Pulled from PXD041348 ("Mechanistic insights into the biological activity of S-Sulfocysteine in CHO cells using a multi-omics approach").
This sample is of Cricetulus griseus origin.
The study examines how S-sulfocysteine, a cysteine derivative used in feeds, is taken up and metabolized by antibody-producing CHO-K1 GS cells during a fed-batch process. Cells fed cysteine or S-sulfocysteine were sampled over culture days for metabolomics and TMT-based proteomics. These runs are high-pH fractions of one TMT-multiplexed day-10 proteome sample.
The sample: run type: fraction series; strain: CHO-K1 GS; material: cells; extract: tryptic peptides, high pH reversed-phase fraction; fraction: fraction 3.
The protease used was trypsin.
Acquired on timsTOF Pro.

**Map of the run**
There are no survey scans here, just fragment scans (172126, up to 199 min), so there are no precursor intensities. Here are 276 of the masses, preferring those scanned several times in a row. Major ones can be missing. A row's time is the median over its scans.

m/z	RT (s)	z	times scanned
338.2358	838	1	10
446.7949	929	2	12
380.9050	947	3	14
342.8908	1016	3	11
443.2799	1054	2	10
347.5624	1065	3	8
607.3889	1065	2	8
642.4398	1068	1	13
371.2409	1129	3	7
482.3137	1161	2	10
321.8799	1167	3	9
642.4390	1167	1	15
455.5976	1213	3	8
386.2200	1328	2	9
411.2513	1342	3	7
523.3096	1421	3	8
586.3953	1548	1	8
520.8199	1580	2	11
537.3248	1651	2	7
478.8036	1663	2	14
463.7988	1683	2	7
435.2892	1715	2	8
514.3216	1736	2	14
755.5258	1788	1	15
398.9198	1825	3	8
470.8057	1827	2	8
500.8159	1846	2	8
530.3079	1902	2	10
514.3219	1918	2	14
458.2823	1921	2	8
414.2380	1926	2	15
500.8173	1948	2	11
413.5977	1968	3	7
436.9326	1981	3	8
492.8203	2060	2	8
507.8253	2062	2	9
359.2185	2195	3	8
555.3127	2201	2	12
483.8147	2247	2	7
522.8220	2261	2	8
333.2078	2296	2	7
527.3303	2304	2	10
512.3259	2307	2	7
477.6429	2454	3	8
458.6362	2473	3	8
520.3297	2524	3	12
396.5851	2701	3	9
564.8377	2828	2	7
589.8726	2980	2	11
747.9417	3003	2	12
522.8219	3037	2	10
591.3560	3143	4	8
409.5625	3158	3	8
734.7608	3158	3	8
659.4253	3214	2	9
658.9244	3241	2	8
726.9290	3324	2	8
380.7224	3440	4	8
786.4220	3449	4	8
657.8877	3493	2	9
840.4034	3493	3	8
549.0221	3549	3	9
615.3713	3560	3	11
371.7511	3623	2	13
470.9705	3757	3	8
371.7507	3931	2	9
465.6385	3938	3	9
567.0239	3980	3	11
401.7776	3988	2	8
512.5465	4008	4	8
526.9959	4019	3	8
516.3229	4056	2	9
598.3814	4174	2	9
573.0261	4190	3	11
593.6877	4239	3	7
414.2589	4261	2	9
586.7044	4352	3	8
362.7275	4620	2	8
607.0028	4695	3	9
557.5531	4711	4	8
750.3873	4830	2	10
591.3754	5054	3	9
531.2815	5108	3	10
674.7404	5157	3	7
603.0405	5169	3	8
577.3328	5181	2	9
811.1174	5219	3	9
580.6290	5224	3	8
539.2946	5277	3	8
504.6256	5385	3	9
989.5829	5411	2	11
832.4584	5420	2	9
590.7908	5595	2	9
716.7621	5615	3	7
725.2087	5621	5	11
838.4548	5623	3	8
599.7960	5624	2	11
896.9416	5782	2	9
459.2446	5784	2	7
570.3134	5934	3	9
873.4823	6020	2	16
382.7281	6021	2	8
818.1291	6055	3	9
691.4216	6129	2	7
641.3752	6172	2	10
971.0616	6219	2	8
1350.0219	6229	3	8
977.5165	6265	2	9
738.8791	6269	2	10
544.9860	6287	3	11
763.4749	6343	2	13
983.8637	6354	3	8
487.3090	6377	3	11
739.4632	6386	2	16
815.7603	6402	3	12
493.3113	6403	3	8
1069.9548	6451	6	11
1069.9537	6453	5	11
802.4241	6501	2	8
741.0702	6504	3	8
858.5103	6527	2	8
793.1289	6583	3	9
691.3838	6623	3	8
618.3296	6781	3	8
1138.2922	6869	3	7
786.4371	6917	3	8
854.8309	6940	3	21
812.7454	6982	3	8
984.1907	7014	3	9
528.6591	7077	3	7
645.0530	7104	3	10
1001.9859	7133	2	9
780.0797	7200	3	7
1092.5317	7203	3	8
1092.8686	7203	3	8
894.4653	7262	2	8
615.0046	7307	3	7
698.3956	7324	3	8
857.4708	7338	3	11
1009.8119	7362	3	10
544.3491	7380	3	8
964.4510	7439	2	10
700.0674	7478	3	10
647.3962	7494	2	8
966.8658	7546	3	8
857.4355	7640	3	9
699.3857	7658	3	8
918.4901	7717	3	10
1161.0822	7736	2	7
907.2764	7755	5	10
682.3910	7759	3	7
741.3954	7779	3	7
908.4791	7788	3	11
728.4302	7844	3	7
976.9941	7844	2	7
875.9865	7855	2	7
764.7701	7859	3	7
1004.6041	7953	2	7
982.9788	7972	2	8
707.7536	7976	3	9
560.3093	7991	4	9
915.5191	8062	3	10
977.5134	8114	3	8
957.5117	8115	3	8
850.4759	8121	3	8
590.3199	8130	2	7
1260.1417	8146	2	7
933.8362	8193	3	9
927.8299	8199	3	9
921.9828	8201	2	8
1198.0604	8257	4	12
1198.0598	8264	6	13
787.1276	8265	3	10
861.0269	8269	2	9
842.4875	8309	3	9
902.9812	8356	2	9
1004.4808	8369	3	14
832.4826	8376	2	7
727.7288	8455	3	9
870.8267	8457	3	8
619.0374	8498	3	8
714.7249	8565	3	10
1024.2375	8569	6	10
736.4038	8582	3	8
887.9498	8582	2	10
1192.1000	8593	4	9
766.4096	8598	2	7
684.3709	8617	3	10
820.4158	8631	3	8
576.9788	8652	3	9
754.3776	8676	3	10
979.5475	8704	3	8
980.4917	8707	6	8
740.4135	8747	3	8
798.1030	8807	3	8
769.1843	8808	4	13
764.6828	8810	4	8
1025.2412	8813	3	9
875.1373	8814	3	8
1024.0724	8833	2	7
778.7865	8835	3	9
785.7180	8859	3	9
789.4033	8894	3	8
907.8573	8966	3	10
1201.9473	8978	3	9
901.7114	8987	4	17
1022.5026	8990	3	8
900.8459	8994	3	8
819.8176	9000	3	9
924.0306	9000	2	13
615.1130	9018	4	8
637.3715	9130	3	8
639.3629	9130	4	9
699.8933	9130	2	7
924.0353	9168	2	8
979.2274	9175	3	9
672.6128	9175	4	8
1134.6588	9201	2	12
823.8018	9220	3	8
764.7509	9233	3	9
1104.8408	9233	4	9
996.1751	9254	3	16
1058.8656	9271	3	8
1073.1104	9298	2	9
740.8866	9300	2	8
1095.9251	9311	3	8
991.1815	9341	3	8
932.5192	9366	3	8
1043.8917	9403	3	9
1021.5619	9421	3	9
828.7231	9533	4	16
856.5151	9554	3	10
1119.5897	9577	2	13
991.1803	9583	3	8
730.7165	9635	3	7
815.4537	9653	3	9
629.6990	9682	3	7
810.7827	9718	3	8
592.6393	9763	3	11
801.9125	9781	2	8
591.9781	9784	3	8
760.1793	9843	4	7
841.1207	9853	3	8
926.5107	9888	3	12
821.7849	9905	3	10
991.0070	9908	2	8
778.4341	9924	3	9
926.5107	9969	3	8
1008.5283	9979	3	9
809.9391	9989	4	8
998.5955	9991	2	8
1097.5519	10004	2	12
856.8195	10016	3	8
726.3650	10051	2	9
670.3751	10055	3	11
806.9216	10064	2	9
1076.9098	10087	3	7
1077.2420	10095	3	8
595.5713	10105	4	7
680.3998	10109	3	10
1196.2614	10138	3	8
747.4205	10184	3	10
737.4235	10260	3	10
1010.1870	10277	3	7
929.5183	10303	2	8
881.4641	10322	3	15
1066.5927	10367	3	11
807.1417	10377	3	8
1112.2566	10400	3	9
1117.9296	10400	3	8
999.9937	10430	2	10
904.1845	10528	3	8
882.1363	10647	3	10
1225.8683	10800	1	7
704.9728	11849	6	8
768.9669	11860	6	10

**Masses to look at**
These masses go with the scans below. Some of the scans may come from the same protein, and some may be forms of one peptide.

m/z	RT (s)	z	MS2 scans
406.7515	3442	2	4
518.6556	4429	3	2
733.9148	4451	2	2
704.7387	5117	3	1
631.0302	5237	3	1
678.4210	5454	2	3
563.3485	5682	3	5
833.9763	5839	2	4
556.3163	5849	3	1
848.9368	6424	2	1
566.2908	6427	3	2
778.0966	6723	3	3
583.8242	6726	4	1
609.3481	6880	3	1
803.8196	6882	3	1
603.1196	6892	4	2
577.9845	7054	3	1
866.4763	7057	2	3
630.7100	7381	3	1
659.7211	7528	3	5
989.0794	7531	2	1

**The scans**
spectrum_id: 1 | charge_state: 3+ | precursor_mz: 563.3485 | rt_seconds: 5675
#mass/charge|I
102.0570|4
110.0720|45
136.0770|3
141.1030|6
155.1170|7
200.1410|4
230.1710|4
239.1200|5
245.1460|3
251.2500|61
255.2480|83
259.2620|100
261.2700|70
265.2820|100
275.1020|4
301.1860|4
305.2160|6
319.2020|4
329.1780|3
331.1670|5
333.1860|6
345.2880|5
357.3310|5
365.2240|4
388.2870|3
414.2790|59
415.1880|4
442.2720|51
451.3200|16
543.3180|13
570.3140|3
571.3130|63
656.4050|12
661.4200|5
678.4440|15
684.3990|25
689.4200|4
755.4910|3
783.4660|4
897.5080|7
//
Peptide: [+304.2071]-HEIVNINLK[+304.2071], 99%
Protein: Glutathione S-transferase omega (Gsto1, A0A9J7FQF3)
Explained peaks: y1 (451.3200); y3 (678.4440); b1 (442.2720); b2 (571.3130); b3 (684.3990); b4 (783.4660); b5 (897.5080); y3-NH3 (661.4200); a1 (414.2790); a2 (543.3180); a3 (656.4050); imm H (110.0720); intact tag (305.2160)

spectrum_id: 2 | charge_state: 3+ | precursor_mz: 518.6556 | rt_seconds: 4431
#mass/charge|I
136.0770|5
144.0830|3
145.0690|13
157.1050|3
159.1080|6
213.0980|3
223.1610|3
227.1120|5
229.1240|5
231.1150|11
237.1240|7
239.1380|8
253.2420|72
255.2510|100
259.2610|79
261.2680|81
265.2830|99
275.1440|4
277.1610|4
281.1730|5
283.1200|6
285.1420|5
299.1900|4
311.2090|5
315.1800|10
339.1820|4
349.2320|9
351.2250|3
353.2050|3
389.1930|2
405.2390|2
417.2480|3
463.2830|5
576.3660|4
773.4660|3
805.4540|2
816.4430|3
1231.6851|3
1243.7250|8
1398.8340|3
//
Peptide: [+304.2071]-SALK[+304.2071]EELR, 90%
Protein: Glutathione S-transferase omega (Gsto1, A0A9J7FQF3)
Explained peaks: y3 (417.2480); b2 (463.2830); b3 (576.3660)

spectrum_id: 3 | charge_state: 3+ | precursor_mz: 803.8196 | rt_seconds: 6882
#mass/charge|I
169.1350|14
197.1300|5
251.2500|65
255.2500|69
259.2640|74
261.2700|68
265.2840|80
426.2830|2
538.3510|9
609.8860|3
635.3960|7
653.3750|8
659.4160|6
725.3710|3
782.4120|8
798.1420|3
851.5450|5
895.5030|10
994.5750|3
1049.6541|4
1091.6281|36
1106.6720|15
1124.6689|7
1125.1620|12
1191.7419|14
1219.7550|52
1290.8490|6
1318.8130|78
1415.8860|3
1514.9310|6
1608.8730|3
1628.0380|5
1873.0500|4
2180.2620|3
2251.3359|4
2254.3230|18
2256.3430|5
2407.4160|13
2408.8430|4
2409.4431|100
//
Peptide: [+304.2071]-K[+304.2071]NPTGLVPVLEDSK[+304.2071], 99%
Protein: Glutathione S-transferase omega (Gsto1, A0A9J7FQF3)
Explained peaks: y2 (538.3510); y3 (653.3750); y4 (782.4120); y5 (895.5030); y6 (994.5750); y7 (1091.6281); b2 (851.5450); b2²⁺ (426.2830); b4 (1049.6541); b5 (1106.6720); b6 (1219.7550); b7 (1318.8130); b8 (1415.8860); b9 (1514.9310); b10 (1628.0380); prec-NH3³⁺ (798.1420); prec (2409.4431)

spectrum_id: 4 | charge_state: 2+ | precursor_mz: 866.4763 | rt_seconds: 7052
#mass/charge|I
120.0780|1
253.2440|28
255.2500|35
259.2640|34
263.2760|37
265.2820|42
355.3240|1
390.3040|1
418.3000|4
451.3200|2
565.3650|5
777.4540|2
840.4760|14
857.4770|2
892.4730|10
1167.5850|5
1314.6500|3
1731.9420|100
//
Peptide: [+304.2071]-LFPDDPYEK[+304.2071], 99%
Protein: Glutathione S-transferase omega (Gsto1, A0A9J7FQF3)
Explained peaks: y1 (451.3200); y4 (840.4760); y7 (1167.5850); y8 (1314.6500); b1 (418.3000); b2 (565.3650); b4 (777.4540); b5 (892.4730); a1 (390.3040); prec-H2O²⁺ (857.4770); prec (1731.9420); imm F (120.0780)

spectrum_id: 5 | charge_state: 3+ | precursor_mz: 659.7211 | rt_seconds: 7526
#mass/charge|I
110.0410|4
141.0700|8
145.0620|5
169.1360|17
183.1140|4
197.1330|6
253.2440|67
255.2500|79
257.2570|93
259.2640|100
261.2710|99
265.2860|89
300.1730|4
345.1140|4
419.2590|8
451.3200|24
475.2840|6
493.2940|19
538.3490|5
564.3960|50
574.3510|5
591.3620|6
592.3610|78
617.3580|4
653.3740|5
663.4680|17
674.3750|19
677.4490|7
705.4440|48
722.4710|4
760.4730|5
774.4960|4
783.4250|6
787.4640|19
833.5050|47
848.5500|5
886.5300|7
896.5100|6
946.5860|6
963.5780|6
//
Against scan 3, the neutral mass is about 432.30 Da lighter. Recurring here: scan 3's y2 and y3. Shifted by that mass: scan 3's b2 to 419.2590 (b1 here), b4 to 617.3580 (b3 here), b5 to 674.3750 (b4 here), b6 to 787.4640 (b5 here), b7 to 886.5300 (b6 here).
Peptide: [+304.2071]-NPTGLVPVLEDSK[+304.2071], 90%
Protein: Glutathione S-transferase omega (Gsto1, A0A9J7FQF3)
Explained peaks: y1 (451.3200); y2 (538.3490); y3 (653.3740); b1 (419.2590); b3 (617.3580); b4 (674.3750); b5 (787.4640); b6 (886.5300)

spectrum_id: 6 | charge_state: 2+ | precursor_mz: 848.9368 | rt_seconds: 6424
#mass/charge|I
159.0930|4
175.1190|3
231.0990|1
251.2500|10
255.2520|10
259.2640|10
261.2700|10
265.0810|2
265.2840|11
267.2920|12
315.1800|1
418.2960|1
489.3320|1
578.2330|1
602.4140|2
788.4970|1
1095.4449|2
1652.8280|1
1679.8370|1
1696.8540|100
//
Peptide: [+304.2071]-IAIWTTEC[+57.0215]ENR, 90%
Protein: Eukaryotic translation initiation factor 4E (Eif4e, A0A9J7KDQ3)
Explained peaks: y1 (175.1190); y4 (578.2330); y8 (1095.4449); b1 (418.2960); b2 (489.3320); b3 (602.4140); b4 (788.4970); prec (1696.8540); imm W (159.0930)

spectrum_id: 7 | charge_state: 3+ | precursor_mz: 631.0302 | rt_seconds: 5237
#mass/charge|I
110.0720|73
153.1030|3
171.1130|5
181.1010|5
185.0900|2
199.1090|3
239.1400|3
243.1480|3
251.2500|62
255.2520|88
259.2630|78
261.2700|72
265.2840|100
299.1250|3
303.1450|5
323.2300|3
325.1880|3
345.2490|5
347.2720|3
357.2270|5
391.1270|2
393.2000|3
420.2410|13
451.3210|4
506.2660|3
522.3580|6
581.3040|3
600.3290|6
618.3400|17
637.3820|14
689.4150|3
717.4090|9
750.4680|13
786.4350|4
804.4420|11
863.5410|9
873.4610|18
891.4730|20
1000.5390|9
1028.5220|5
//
Peptide: [+304.2071]-DPTVSSHLIDAK[+304.2071], 99%
Protein: Glutathione S-transferase omega (Gsto1, A0A9J7FQF3)
Explained peaks: y1 (451.3210); y2 (522.3580); y3 (637.3820); y4 (750.4680); b1 (420.2410); b3 (618.3400); b4 (717.4090); b5 (804.4420); b6 (891.4730); b7 (1028.5220); b3-H2O (600.3290); b5-H2O (786.4350); b6-H2O (873.4610); a4 (689.4150); a7 (1000.5390); imm H (110.0720)

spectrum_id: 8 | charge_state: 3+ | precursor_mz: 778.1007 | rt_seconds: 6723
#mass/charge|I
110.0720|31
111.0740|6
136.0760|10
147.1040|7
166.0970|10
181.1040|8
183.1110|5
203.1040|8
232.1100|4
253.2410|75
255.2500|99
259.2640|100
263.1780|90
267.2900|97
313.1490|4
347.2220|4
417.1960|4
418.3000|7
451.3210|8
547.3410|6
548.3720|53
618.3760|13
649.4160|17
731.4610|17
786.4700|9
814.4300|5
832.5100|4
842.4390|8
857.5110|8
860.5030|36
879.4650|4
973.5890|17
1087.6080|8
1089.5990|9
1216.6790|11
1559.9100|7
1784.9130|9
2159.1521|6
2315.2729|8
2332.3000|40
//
Peptide: [+304.2071]-LEALELNEC[+57.0215]VAHTPK[+304.2071], 99%
Protein: Glutathione S-transferase omega (Gsto1, A0A9J7FQF3)
Explained peaks: y1 (451.3210); y2 (548.3720); y3 (649.4160); y4 (786.4700); y5 (857.5110); b1 (418.3000); b2 (547.3410); b3 (618.3760); b4 (731.4610); b5 (860.5030); b6 (973.5890); b8 (1216.6790); b12²⁺ (842.4390); b13 (1784.9130); a5 (832.5100); imm H (110.0720); imm H isotope (111.0740)

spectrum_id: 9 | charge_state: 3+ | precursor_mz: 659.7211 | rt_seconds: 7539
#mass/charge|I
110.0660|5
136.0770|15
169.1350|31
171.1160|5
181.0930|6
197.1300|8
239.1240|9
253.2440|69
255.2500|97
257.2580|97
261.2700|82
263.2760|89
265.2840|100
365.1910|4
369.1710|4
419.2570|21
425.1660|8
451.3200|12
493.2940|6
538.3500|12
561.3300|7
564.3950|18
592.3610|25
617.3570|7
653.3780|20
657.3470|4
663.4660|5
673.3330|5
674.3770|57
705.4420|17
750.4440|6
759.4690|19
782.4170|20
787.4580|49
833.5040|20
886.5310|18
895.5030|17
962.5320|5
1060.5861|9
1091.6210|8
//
The same precursor as scan 5 and at about the same time. Recurring here: scan 5's b1, b3, b4, b5, b6, y1, y2 and y3.
Peptide: [+304.2071]-NPTGLVPVLEDSK[+304.2071], 99%
Protein: Glutathione S-transferase omega (Gsto1, A0A9J7FQF3)
Explained peaks: y1 (451.3200); y2 (538.3500); y3 (653.3780); y4 (782.4170); y5 (895.5030); y7 (1091.6210); b1 (419.2570); b3 (617.3570); b4 (674.3770); b5 (787.4580); b6 (886.5310); b4-NH3 (657.3470); a5 (759.4690)

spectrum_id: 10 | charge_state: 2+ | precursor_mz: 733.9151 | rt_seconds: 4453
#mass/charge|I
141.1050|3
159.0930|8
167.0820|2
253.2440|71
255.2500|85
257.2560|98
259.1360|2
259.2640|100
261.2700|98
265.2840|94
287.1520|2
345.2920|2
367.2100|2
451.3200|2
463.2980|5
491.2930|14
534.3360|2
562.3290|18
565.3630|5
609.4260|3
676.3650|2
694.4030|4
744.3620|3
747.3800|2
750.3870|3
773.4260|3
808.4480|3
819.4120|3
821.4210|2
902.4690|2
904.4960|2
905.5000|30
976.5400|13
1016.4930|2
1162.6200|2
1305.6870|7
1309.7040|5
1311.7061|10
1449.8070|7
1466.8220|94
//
Peptide: [+304.2071]-WAPNENK[+304.2071], 90%
Protein: Actin-related protein 2/3 complex subunit 1B (H671_4g11473, A0A061I6N9)
Explained peaks: y1 (451.3200); y2 (565.3630); y3 (694.4030); y4 (808.4480); y5 (905.5000); y6 (976.5400); b1 (491.2930); b2 (562.3290); b4 (773.4260); b5 (902.4690); a1 (463.2980); a2 (534.3360); prec (1466.8220); imm W (159.0930)

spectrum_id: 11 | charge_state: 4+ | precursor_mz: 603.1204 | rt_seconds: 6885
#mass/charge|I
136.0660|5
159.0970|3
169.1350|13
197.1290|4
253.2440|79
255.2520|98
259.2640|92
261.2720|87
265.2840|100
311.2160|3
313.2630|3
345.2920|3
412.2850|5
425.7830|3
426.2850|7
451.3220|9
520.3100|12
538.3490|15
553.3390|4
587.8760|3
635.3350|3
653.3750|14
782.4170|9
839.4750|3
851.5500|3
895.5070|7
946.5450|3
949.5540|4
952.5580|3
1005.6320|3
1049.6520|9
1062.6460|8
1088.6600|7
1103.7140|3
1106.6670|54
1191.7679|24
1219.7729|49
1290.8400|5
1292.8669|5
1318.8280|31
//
Same neutral mass as scan 3, in a different charge state and at about the same time. Recurring here: scan 3's b4, b5, b6, b7, y2, y3, y4 and y5.
Peptide: [+304.2071]-K[+304.2071]NPTGLVPVLEDSK[+304.2071], 99%
Protein: Glutathione S-transferase omega (Gsto1, A0A9J7FQF3)
Explained peaks: y1 (451.3220); y2 (538.3490); y3 (653.3750); y4 (782.4170); y5 (895.5070); b2 (851.5500); b2²⁺ (426.2850); b4 (1049.6520); b5 (1106.6670); b6 (1219.7729); b7 (1318.8280); b5-H2O (1088.6600); a6 (1191.7679); a7 (1290.8400)

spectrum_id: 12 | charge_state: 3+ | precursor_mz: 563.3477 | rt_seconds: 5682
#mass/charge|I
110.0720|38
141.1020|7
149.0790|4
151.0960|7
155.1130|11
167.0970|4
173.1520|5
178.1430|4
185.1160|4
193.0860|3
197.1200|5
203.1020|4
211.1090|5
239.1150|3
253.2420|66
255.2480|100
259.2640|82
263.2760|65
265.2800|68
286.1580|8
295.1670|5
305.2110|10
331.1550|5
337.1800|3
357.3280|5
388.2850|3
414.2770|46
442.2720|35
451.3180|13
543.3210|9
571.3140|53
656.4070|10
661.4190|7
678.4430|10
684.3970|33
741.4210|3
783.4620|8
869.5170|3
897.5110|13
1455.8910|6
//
The same precursor as scan 1 and at about the same time. Shared peaks include scan 1's b1, b2, b3, b4, b5, y1 and y3.
Peptide: [+304.2071]-HEIVNINLK[+304.2071], 99%
Protein: Glutathione S-transferase omega (Gsto1, A0A9J7FQF3)
Explained peaks: y1 (451.3180); y3 (678.4430); b1 (442.2720); b2 (571.3140); b2²⁺ (286.1580); b3 (684.3970); b4 (783.4620); b5 (897.5110); y3-NH3 (661.4190); a1 (414.2770); a2 (543.3210); a3 (656.4070); a5 (869.5170); imm H (110.0720); intact tag (305.2110)

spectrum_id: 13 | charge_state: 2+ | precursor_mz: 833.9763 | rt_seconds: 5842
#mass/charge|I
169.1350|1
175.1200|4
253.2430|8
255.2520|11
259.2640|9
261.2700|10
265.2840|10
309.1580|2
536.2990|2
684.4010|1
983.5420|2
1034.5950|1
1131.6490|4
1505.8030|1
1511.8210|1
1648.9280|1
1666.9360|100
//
Peptide: [+304.2071]-GSSPPGPVPEGLIR, 90%
Protein: Glutathione S-transferase omega (Gsto1, A0A9J7FQF3)
Explained peaks: y1 (175.1200); y6 (684.4010); y10 (1034.5950); y11 (1131.6490); b3 (536.2990); b8 (983.5420); prec (1666.9360)

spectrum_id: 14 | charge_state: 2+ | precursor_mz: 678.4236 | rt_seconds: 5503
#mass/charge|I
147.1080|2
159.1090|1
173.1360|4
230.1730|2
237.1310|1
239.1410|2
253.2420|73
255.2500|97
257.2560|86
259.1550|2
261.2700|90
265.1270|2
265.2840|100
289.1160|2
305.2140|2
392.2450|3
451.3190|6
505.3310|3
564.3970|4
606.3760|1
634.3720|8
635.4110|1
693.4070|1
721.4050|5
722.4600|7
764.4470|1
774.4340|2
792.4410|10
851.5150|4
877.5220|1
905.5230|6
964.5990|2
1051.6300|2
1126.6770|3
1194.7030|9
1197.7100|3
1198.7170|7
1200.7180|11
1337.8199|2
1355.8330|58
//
Peptide: [+304.2071]-SLESALK[+304.2071], 90%
Protein: Actin-related protein 2/3 complex subunit 1B (H671_4g11473, A0A061I6N9)
Explained peaks: y1 (451.3190); y2 (564.3970); y5 (851.5150); y6 (964.5990); b1 (392.2450); b2 (505.3310); b3 (634.3720); b4 (721.4050); b5 (792.4410); b6 (905.5230); b5-H2O (774.4340); a3 (606.3760); a4 (693.4070); a5 (764.4470); prec (1355.8330); intact tag (305.2140)

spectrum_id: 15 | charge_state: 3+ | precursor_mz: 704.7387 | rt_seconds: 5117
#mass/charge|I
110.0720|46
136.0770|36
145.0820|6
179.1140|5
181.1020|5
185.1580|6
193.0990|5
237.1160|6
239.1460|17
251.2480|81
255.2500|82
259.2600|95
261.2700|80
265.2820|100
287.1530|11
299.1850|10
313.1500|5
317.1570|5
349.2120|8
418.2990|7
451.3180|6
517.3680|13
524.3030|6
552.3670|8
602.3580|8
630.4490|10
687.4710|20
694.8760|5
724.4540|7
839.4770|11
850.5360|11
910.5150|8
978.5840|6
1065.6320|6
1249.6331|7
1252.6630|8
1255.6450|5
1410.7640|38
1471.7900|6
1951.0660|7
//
Peptide: [+304.2071]-IVIGYQSHADTATK[+304.2071], 99%
Protein: Eukaryotic translation initiation factor 4E (Eif4e, A0A9J7KDQ3)
Explained peaks: y1 (451.3180); y2 (552.3670); y4 (724.4540); y5 (839.4770); y6 (910.5150); b1 (418.2990); b2 (517.3680); b3 (630.4490); b4 (687.4710); b5 (850.5360); b6 (978.5840); b7 (1065.6320); b10²⁺ (694.8760); b11-H2O (1471.7900); imm H (110.0720); imm Y (136.0770)

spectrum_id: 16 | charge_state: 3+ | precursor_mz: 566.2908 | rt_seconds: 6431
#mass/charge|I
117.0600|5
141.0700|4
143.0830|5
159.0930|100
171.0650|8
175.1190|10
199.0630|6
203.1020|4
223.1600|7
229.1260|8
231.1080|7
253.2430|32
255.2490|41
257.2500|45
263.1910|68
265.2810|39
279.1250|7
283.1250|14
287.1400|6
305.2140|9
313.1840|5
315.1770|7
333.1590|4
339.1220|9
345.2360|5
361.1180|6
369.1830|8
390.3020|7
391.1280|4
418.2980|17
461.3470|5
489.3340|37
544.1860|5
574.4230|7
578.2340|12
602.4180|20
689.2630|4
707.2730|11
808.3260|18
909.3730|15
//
The same neutral mass as scan 6, at another charge and at about the same time. Shared peaks include that scan's b1, b2, b3, y1 and y4.
Peptide: [+304.2071]-IAIWTTEC[+57.0215]ENR, 99%
Protein: Eukaryotic translation initiation factor 4E (Eif4e, A0A9J7KDQ3)
Explained peaks: y1 (175.1190); y4 (578.2340); y5 (707.2730); y6 (808.3260); y7 (909.3730); b1 (418.2980); b2 (489.3340); b3 (602.4180); y5-H2O (689.2630); a1 (390.3020); a3 (574.4230); int. TT (203.1020); int. TEC[+57.0215] (391.1280); imm W (159.0930); intact tag (305.2140)

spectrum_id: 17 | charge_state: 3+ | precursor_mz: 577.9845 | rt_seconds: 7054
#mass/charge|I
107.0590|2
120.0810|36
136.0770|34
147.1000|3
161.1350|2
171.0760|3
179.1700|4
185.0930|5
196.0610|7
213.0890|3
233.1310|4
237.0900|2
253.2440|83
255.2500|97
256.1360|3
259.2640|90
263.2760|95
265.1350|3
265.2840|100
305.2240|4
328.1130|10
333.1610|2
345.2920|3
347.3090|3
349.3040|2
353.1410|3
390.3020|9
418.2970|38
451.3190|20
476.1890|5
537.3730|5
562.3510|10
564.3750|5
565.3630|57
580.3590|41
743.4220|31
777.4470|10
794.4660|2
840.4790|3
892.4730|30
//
The same neutral mass as scan 4, in a different charge state and at about the same time. Recurring here: scan 4's b1, b2, b4, b5, y1 and y4.
Peptide: [+304.2071]-LFPDDPYEK[+304.2071], 99%
Protein: Glutathione S-transferase omega (Gsto1, A0A9J7FQF3)
Explained peaks: y1 (451.3190); y2 (580.3590); y3 (743.4220); y4 (840.4790); b1 (418.2970); b2 (565.3630); b4 (777.4470); b5 (892.4730); y2-H2O (562.3510); a1 (390.3020); a2 (537.3730); int. PDD (328.1130); imm F (120.0810); imm Y (136.0770)

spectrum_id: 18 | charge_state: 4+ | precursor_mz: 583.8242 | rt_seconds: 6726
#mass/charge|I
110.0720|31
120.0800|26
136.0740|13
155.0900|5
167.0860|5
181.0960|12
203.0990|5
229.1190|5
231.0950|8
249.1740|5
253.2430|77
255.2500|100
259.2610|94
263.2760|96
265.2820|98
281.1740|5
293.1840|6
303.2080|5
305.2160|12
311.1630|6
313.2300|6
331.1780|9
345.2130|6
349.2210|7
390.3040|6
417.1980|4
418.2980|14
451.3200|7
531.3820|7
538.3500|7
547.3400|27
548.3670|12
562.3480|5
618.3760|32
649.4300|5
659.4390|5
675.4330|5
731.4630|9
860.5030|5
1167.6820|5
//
Same neutral mass as scan 8, in a different charge state and at about the same time. The peaks in common include that scan's b1, b2, b3, b4, b5, y1 and y2.
Peptide: [+304.2071]-LEALELNEC[+57.0215]VAHTPK[+304.2071], 99%
Protein: Glutathione S-transferase omega (Gsto1, A0A9J7FQF3)
Explained peaks: y1 (451.3200); y2 (548.3670); b1 (418.2980); b2 (547.3400); b3 (618.3760); b4 (731.4630); b5 (860.5030); a1 (390.3040); imm H (110.0720); intact tag (305.2160)

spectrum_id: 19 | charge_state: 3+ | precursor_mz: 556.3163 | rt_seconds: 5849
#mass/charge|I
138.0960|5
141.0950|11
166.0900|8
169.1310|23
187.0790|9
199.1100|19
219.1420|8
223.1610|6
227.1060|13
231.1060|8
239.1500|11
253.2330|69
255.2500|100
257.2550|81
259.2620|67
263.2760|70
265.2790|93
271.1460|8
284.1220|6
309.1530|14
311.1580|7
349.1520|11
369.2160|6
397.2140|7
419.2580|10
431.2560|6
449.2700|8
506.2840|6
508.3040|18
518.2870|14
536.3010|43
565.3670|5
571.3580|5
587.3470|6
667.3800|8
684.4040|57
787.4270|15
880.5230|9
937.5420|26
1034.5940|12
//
Same neutral mass as scan 13, at another charge and at about the same time. The peaks in common include that scan's b3, y6 and y10.
Peptide: [+304.2071]-GSSPPGPVPEGLIR, 99%
Protein: Glutathione S-transferase omega (Gsto1, A0A9J7FQF3)
Explained peaks: y5 (587.3470); y6 (684.4040); y8 (880.5230); y9 (937.5420); y10 (1034.5940); b2 (449.2700); b3 (536.3010); b6 (787.4270); y6-NH3 (667.3800); b2-H2O (431.2560); b3-H2O (518.2870); a3 (508.3040); int. PEG (284.1220)

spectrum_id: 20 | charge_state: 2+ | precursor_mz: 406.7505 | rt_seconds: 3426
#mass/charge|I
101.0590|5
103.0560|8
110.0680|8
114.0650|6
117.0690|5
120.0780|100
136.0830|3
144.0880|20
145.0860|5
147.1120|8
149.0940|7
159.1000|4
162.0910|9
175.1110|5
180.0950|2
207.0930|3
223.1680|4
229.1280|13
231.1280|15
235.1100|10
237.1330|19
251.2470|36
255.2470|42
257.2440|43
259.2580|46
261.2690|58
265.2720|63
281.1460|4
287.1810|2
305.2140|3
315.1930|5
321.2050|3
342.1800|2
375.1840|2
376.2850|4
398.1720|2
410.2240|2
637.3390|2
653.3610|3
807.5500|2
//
Peptide: none found

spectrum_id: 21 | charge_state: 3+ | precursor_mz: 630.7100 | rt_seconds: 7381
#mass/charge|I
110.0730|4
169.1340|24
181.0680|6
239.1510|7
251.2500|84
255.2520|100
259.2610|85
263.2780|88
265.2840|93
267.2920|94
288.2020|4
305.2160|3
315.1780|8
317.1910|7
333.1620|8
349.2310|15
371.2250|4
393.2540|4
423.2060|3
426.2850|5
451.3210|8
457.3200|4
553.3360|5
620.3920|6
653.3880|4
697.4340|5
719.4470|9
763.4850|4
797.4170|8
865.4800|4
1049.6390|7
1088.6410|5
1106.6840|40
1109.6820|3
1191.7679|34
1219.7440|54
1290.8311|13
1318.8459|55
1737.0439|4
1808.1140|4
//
Peptide: [+304.2071]-K[+304.2071]NPTGLVPVLED, 30%
Protein: Glutathione S-transferase omega (Gsto1, A0A9J7FQF3), if the peptide is right
Explained peaks: b2²⁺ (426.2850); b4 (1049.6390); b5 (1106.6840); b6 (1219.7440); b7 (1318.8459); a6 (1191.7679); intact tag (305.2160)

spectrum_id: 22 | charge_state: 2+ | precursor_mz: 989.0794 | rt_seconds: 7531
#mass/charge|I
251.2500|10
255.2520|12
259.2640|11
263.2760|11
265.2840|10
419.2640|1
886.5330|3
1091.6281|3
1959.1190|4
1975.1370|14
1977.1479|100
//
The same neutral mass as scan 9, in a different charge state and at about the same time. Recurring here: scan 9's b1, b6 and y7.
Peptide: [+304.2071]-NPTGLVPVLEDSK[+304.2071], 60%
Protein: Glutathione S-transferase omega (Gsto1, A0A9J7FQF3), if the peptide is right
Explained peaks: y7 (1091.6281); b1 (419.2640); b6 (886.5330); prec (1977.1479)

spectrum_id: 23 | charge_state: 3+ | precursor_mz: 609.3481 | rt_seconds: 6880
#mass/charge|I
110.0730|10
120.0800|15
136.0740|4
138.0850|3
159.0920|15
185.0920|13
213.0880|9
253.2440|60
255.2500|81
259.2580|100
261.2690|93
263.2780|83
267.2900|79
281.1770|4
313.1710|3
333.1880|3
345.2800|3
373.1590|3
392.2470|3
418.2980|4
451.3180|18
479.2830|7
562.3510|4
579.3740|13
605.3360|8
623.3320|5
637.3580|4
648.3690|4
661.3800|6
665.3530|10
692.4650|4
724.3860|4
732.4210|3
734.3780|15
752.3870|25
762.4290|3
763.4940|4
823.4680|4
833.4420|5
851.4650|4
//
Peptide: [+304.2071]-SSWSVPDALQK[+304.2071], 99%
Protein: LOW QUALITY PROTEIN: stromal interaction molecule 2 isoform X3 (Stim2, A0A9J7ETR8)
Explained peaks: y1 (451.3180); y2 (579.3740); y3 (692.4650); y4 (763.4940); b1 (392.2470); b2 (479.2830); b3 (665.3530); b4 (752.3870); b5 (851.4650); y2-NH3 (562.3510); b4-H2O (734.3780); b5-H2O (833.4420); a3 (637.3580); imm W (159.0920)

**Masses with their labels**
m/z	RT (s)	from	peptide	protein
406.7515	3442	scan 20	no label	-
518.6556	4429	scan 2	[+304.2071]-SALK[+304.2071]EELR	Gsto1
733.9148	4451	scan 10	[+304.2071]-WAPNENK[+304.2071]	Actin-related protein 2/3 complex subunit 1B (A0A061I6N9)
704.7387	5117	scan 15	[+304.2071]-IVIGYQSHADTATK[+304.2071]	Eif4e
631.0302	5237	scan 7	[+304.2071]-DPTVSSHLIDAK[+304.2071]	Gsto1
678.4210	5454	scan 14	[+304.2071]-SLESALK[+304.2071]	Actin-related protein 2/3 complex subunit 1B (A0A061I6N9)
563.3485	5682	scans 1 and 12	[+304.2071]-HEIVNINLK[+304.2071]	Gsto1
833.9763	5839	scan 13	[+304.2071]-GSSPPGPVPEGLIR	Gsto1
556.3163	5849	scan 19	[+304.2071]-GSSPPGPVPEGLIR	Gsto1
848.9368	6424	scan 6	[+304.2071]-IAIWTTEC[+57.0215]ENR	Eif4e
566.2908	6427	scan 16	[+304.2071]-IAIWTTEC[+57.0215]ENR	Eif4e
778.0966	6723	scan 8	[+304.2071]-LEALELNEC[+57.0215]VAHTPK[+304.2071]	Gsto1
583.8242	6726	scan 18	[+304.2071]-LEALELNEC[+57.0215]VAHTPK[+304.2071]	Gsto1
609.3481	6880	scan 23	[+304.2071]-SSWSVPDALQK[+304.2071]	Stim2
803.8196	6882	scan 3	[+304.2071]-K[+304.2071]NPTGLVPVLEDSK[+304.2071]	Gsto1
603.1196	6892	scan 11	[+304.2071]-K[+304.2071]NPTGLVPVLEDSK[+304.2071]	Gsto1
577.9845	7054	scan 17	[+304.2071]-LFPDDPYEK[+304.2071]	Gsto1
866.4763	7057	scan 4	[+304.2071]-LFPDDPYEK[+304.2071]	Gsto1
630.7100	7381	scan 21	[+304.2071]-K[+304.2071]NPTGLVPVLED (only a guess)	Gsto1, if the peptide is right
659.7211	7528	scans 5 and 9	[+304.2071]-NPTGLVPVLEDSK[+304.2071]	Gsto1
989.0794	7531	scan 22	[+304.2071]-NPTGLVPVLEDSK[+304.2071] (uncertain)	Gsto1, if the peptide is right

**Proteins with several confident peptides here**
- Scans 1, 2, 3, 4, 5, 7, 8, 9, 11, 12, 13, 17, 18 and 19: 8 peptides of Glutathione S-transferase omega (Gsto1, A0A9J7FQF3). These scans cover residues 12-25, 49-57, 66-79, 102-110, 139-146, 183-197 and 208-219 of its 240 residues. Scans 21 and 22 may belong here too.
- Scans 6, 15 and 16: 2 peptides of Eukaryotic translation initiation factor 4E (Eif4e, A0A9J7KDQ3). These scans cover residues 167-177 and 197-210 of its 221 residues.
- Scans 10 and 14: 2 peptides of Actin-related protein 2/3 complex subunit 1B (H671_4g11473, A0A061I6N9). These scans cover residues 350-356 and 607-613 of its 618 residues.